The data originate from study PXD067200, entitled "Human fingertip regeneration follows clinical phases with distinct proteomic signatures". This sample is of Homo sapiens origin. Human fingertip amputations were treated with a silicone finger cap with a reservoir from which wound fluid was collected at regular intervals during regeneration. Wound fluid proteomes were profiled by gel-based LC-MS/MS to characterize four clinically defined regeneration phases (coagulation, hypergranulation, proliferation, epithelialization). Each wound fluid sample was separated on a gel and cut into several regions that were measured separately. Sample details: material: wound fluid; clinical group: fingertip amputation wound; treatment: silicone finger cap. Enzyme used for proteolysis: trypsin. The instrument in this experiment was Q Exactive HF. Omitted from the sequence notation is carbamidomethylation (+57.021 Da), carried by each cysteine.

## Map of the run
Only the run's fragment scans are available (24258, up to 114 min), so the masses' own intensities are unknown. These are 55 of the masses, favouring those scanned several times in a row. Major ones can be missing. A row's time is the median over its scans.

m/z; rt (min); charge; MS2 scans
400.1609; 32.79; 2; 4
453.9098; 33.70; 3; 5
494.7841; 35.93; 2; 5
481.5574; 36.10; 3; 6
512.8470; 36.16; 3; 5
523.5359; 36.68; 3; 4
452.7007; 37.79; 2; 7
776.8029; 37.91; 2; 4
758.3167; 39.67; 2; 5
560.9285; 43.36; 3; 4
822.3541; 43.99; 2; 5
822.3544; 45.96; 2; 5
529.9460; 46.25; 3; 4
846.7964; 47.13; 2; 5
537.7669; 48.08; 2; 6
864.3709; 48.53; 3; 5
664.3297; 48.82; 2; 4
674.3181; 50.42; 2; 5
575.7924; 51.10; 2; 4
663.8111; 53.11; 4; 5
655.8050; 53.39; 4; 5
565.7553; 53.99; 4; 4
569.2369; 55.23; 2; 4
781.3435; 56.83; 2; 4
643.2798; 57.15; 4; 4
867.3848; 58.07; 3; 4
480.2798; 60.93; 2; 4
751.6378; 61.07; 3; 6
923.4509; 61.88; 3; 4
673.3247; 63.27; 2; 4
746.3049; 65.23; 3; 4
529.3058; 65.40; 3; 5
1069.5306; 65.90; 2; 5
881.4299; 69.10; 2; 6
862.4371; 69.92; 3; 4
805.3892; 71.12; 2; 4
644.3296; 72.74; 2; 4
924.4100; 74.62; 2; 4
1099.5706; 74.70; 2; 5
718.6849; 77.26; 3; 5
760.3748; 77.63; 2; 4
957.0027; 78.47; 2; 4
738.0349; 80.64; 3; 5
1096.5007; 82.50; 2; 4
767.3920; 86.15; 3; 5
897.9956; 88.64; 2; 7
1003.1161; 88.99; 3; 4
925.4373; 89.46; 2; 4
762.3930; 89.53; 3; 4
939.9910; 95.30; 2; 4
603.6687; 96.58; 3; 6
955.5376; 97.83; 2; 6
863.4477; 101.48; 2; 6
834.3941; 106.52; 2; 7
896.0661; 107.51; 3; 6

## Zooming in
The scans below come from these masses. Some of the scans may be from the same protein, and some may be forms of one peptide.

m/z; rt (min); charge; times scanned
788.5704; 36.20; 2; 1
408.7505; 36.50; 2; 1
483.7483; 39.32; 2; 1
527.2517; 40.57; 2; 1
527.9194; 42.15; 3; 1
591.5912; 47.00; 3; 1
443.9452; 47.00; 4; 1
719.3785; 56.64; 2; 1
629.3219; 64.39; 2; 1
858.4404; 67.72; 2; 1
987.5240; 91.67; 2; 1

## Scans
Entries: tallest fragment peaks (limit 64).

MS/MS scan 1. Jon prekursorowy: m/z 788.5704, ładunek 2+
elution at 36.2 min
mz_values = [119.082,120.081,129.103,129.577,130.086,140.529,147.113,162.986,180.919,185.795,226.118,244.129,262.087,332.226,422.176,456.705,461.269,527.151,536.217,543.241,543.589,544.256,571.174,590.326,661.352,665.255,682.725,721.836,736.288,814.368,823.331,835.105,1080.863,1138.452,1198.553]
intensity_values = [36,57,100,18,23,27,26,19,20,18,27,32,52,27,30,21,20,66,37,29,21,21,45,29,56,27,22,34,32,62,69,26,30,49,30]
Peak assignments: none
Possible sequences: none found

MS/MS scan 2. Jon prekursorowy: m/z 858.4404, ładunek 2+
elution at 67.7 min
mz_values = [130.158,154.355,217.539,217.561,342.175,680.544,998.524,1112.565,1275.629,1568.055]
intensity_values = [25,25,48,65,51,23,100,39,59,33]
Peak assignments: 342.175 is b3, 998.524 is y9, 1112.565 is y10, 1275.629 is y11
Possible sequences:
#1 NVQVYNPTPNSLDVR, 90%

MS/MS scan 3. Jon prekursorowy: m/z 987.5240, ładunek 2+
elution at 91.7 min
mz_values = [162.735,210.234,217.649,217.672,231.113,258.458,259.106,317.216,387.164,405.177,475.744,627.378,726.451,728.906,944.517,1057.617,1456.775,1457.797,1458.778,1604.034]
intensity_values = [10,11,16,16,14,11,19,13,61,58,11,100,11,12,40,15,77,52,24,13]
Peak assignments: 231.113 is int MV, 259.106 is b2-18, 317.216 is y3, 387.164 is b3-18, 405.177 is b3, 627.378 is y6, 726.451 is y7, 728.906 is y14^2+, 944.517 is y9, 1057.617 is y10, 1456.775 is y14
Possible sequences:
#1 EFQLPSSQISMVPNVGLK, 90%

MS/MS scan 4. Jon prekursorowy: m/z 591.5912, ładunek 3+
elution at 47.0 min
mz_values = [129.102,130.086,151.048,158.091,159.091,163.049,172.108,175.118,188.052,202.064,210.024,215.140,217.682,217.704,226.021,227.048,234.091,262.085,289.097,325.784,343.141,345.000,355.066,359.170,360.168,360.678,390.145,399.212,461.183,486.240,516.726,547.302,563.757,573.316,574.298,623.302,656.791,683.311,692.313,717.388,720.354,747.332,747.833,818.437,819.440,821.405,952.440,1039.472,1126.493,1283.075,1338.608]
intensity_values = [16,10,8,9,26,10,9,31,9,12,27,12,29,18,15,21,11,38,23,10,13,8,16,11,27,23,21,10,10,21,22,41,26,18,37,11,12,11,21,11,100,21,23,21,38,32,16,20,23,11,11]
Peak assignments: 158.091 is y1-17, 159.091 is W immonium, 175.118 is y1, 234.091 is a2, 262.085 is b2, 289.097 is int CQ, 360.678 is y6^2+, 390.145 is b3, 399.212 is y3, 461.183 is b4, 486.240 is y4, 563.757 is y10^2+, 623.302 is y5, 656.791 is y11^2+, 683.311 is y12-18^2+, 692.313 is y12^2+, 720.354 is y6, 747.332 is y13-18^2+, 747.833 is y13-17^2+, 821.405 is y7, 952.440 is y8, 1039.472 is y9, 1126.493 is y10
Possible sequences:
#1 TCQAWSSMTPHSHSR, 99%

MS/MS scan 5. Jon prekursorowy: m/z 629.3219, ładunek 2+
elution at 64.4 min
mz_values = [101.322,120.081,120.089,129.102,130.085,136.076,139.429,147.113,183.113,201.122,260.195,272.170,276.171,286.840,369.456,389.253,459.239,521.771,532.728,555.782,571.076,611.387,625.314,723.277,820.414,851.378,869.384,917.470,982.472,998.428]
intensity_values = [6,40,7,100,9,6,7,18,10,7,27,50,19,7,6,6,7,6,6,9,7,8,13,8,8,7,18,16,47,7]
Peak assignments: 120.081 is F immonium, 129.102 is y1-18, 130.085 is y1-17, 136.076 is Y immonium, 147.113 is y1, 260.195 is y2, 276.171 is b2, 389.253 is b3, 555.782 is y9^2+, 625.314 is y5, 851.378 is y7-18, 869.384 is y7, 982.472 is y8, 998.428 is b8
Possible sequences:
#1 FKLEDSYDLK, 99%

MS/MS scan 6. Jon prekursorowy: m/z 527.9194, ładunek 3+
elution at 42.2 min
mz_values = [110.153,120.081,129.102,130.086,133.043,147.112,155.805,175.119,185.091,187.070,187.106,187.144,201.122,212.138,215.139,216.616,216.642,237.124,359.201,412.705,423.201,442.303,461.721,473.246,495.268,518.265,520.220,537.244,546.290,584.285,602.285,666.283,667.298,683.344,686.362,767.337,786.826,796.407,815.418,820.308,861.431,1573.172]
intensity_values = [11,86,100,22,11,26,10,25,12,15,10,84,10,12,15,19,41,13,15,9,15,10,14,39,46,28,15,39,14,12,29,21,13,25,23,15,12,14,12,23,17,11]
Peak assignments: 175.119 is y1, 187.144 is a2, 215.139 is b2, 359.201 is y3-64, 423.201 is y3, 442.303 is b4, 473.246 is y4-64, 520.220 is y4-17, 537.244 is y4, 602.285 is y5-64, 666.283 is y5, 686.362 is b6, 767.337 is y6, 815.418 is b7
Possible sequences:
#1 TLKVDEETENTM[+15.9949]R, 99%

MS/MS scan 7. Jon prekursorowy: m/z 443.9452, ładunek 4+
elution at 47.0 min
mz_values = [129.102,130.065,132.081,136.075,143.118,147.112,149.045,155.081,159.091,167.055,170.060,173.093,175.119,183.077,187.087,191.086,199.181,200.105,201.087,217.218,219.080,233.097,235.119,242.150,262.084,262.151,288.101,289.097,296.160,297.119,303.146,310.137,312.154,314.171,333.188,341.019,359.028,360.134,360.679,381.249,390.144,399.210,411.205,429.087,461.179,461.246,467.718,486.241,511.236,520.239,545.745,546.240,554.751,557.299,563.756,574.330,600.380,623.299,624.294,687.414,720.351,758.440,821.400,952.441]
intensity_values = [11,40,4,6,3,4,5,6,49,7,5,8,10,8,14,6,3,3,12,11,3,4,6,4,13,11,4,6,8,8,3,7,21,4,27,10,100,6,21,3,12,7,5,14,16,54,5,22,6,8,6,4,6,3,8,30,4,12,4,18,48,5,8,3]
Same neutral mass as scan 4, at another charge and at about the same time. The peaks in common include that scan's y3, y4, y5, y6, y6^2+, y7, y8 and y10^2+.
Peak assignments: 159.091 is W immonium, 175.119 is y1, 262.084 is b2, 262.151 is y2, 303.146 is y5-18^2+, 312.154 is y5^2+, 360.134 is int CQA, 360.679 is y6^2+, 390.144 is b3, 399.210 is y3, 411.205 is y7^2+, 461.179 is b4, 467.718 is y8-18^2+, 486.241 is y4, 511.236 is y9-18^2+, 520.239 is y9^2+, 546.240 is int PHSHS, 554.751 is y10-18^2+, 563.756 is y10^2+, 623.299 is y5, 720.351 is y6, 821.400 is y7, 952.441 is y8
Possible sequences:
#1 TCQAWSSMTPHSHSR, 99%

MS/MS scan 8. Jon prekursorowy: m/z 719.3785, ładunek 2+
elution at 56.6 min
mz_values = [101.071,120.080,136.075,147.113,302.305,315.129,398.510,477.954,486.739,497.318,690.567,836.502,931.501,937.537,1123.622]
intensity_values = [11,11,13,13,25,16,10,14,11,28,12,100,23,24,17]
Peak assignments: 101.071 is Q immonium, 315.129 is b3, 497.318 is y4, 836.502 is y7, 937.537 is y8, 1123.622 is y9
Possible sequences:
#1 GEQWTPIEPKPR, 90%

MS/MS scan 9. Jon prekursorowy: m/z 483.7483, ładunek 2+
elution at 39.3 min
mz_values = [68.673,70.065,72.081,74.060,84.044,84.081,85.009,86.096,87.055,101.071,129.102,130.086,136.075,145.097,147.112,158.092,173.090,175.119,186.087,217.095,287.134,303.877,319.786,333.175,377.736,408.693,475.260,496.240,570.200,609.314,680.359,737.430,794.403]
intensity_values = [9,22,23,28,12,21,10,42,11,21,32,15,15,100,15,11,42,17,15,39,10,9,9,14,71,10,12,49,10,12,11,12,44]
Peak assignments: 74.060 is a1, 84.044 is E-18 immonium, 84.081 is K-17 immonium, 86.096 is L/I immonium, 87.055 is N immonium, 129.102 is y1-18, 130.086 is y1-17, 136.075 is Y immonium, 145.097 is a2, 147.112 is y1, 158.092 is int AN-28, 173.090 is b2, 186.087 is int AN, 287.134 is b3, 333.175 is y3, 496.240 is y4, 609.314 is y5, 680.359 is y6, 794.403 is y7
Possible sequences:
#1 TANAIYGEK, 99%

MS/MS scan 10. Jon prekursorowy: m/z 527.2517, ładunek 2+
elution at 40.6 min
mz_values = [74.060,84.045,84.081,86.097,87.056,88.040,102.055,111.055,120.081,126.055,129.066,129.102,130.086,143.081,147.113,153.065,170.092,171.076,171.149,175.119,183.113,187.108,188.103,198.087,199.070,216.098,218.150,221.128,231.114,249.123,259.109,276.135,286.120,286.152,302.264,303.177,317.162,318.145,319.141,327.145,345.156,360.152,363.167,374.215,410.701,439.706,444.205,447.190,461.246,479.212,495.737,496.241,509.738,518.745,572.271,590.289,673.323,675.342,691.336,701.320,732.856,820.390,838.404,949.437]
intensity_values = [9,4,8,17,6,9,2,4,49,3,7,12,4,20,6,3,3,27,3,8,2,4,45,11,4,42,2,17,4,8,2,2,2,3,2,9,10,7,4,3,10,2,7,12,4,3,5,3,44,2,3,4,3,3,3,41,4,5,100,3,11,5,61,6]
Peak assignments: 74.060 is T immonium, 84.045 is E-18 immonium, 87.056 is a1, 102.055 is E immonium, 120.081 is F immonium, 129.066 is int AG, 175.119 is y1, 188.103 is a2, 198.087 is b2-18, 199.070 is b2-17, 216.098 is b2, 221.128 is int TF-28, 231.114 is int TF-18, 249.123 is int TF, 286.152 is y3-17, 303.177 is y3, 345.156 is b3-18, 363.167 is b3, 374.215 is y4, 410.701 is y8-18^2+, 447.190 is b4-17, 461.246 is y5, 479.212 is int TFTE, 590.289 is y6, 673.323 is y7-18, 691.336 is y7, 820.390 is y8-18, 838.404 is y8
Possible sequences:
#1 NTFTESAGAR, 99%

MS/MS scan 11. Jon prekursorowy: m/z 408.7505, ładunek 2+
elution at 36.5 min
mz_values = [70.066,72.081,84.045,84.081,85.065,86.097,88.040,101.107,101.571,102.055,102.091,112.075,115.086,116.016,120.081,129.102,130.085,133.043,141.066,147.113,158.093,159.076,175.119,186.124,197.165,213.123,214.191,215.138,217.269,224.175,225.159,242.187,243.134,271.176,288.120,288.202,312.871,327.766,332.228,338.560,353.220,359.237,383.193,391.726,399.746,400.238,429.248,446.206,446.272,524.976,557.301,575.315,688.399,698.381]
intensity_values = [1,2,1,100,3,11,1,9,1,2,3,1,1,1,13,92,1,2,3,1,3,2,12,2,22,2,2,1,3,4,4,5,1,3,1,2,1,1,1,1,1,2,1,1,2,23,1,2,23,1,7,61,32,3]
Peak assignments: 84.045 is E-18 immonium, 84.081 is K-17 immonium, 86.097 is L/I immonium, 101.107 is a1, 102.055 is E immonium, 141.066 is int SA-18, 158.093 is y1-17, 159.076 is int SA, 175.119 is y1, 214.191 is a2, 215.138 is int IE-28, 224.175 is b2-18, 225.159 is b2-17, 242.187 is b2, 243.134 is int IE, 271.176 is y2-17, 288.120 is int ESA, 288.202 is y2, 353.220 is b3-18, 359.237 is y3, 399.746 is precursor-18^2+, 400.238 is precursor-17^2+, 429.248 is y4-17, 446.272 is y4, 557.301 is y5-18, 575.315 is y5, 688.399 is y6
Possible sequences:
#1 KIESALR, 99%

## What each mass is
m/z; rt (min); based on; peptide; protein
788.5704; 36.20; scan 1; unknown; -
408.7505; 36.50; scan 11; KIESALR; BPI
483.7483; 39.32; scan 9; TANAIYGEK; SERPINB10
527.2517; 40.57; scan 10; NTFTESAGAR; COL12A1
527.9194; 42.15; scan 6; TLKVDEETENTM[+15.9949]R; COL12A1
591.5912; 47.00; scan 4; TCQAWSSMTPHSHSR; LPA
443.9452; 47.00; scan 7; TCQAWSSMTPHSHSR; LPA
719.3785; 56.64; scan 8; GEQWTPIEPKPR; CYBA
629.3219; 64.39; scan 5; FKLEDSYDLK; SERPINB10
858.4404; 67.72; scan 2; NVQVYNPTPNSLDVR; COL12A1
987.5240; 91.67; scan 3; EFQLPSSQISMVPNVGLK; BPI

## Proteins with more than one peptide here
- Scans 2, 6 and 10: 3 peptides of Collagen alpha-1(XII) chain (COL12A1, Q99715). These scans cover residues 229-238, 1001-1013 and 1939-1953 of its 3063 residues.
- Scans 3 and 11: 2 peptides of Bactericidal permeability-increasing protein (BPI, P17213). These scans cover residues 91-108 and 192-198 of its 487 residues.
- Scans 5 and 9: 2 peptides of Serpin B10 (SERPINB10, P48595). These scans cover residues 110-118 and 294-303 of its 397 residues.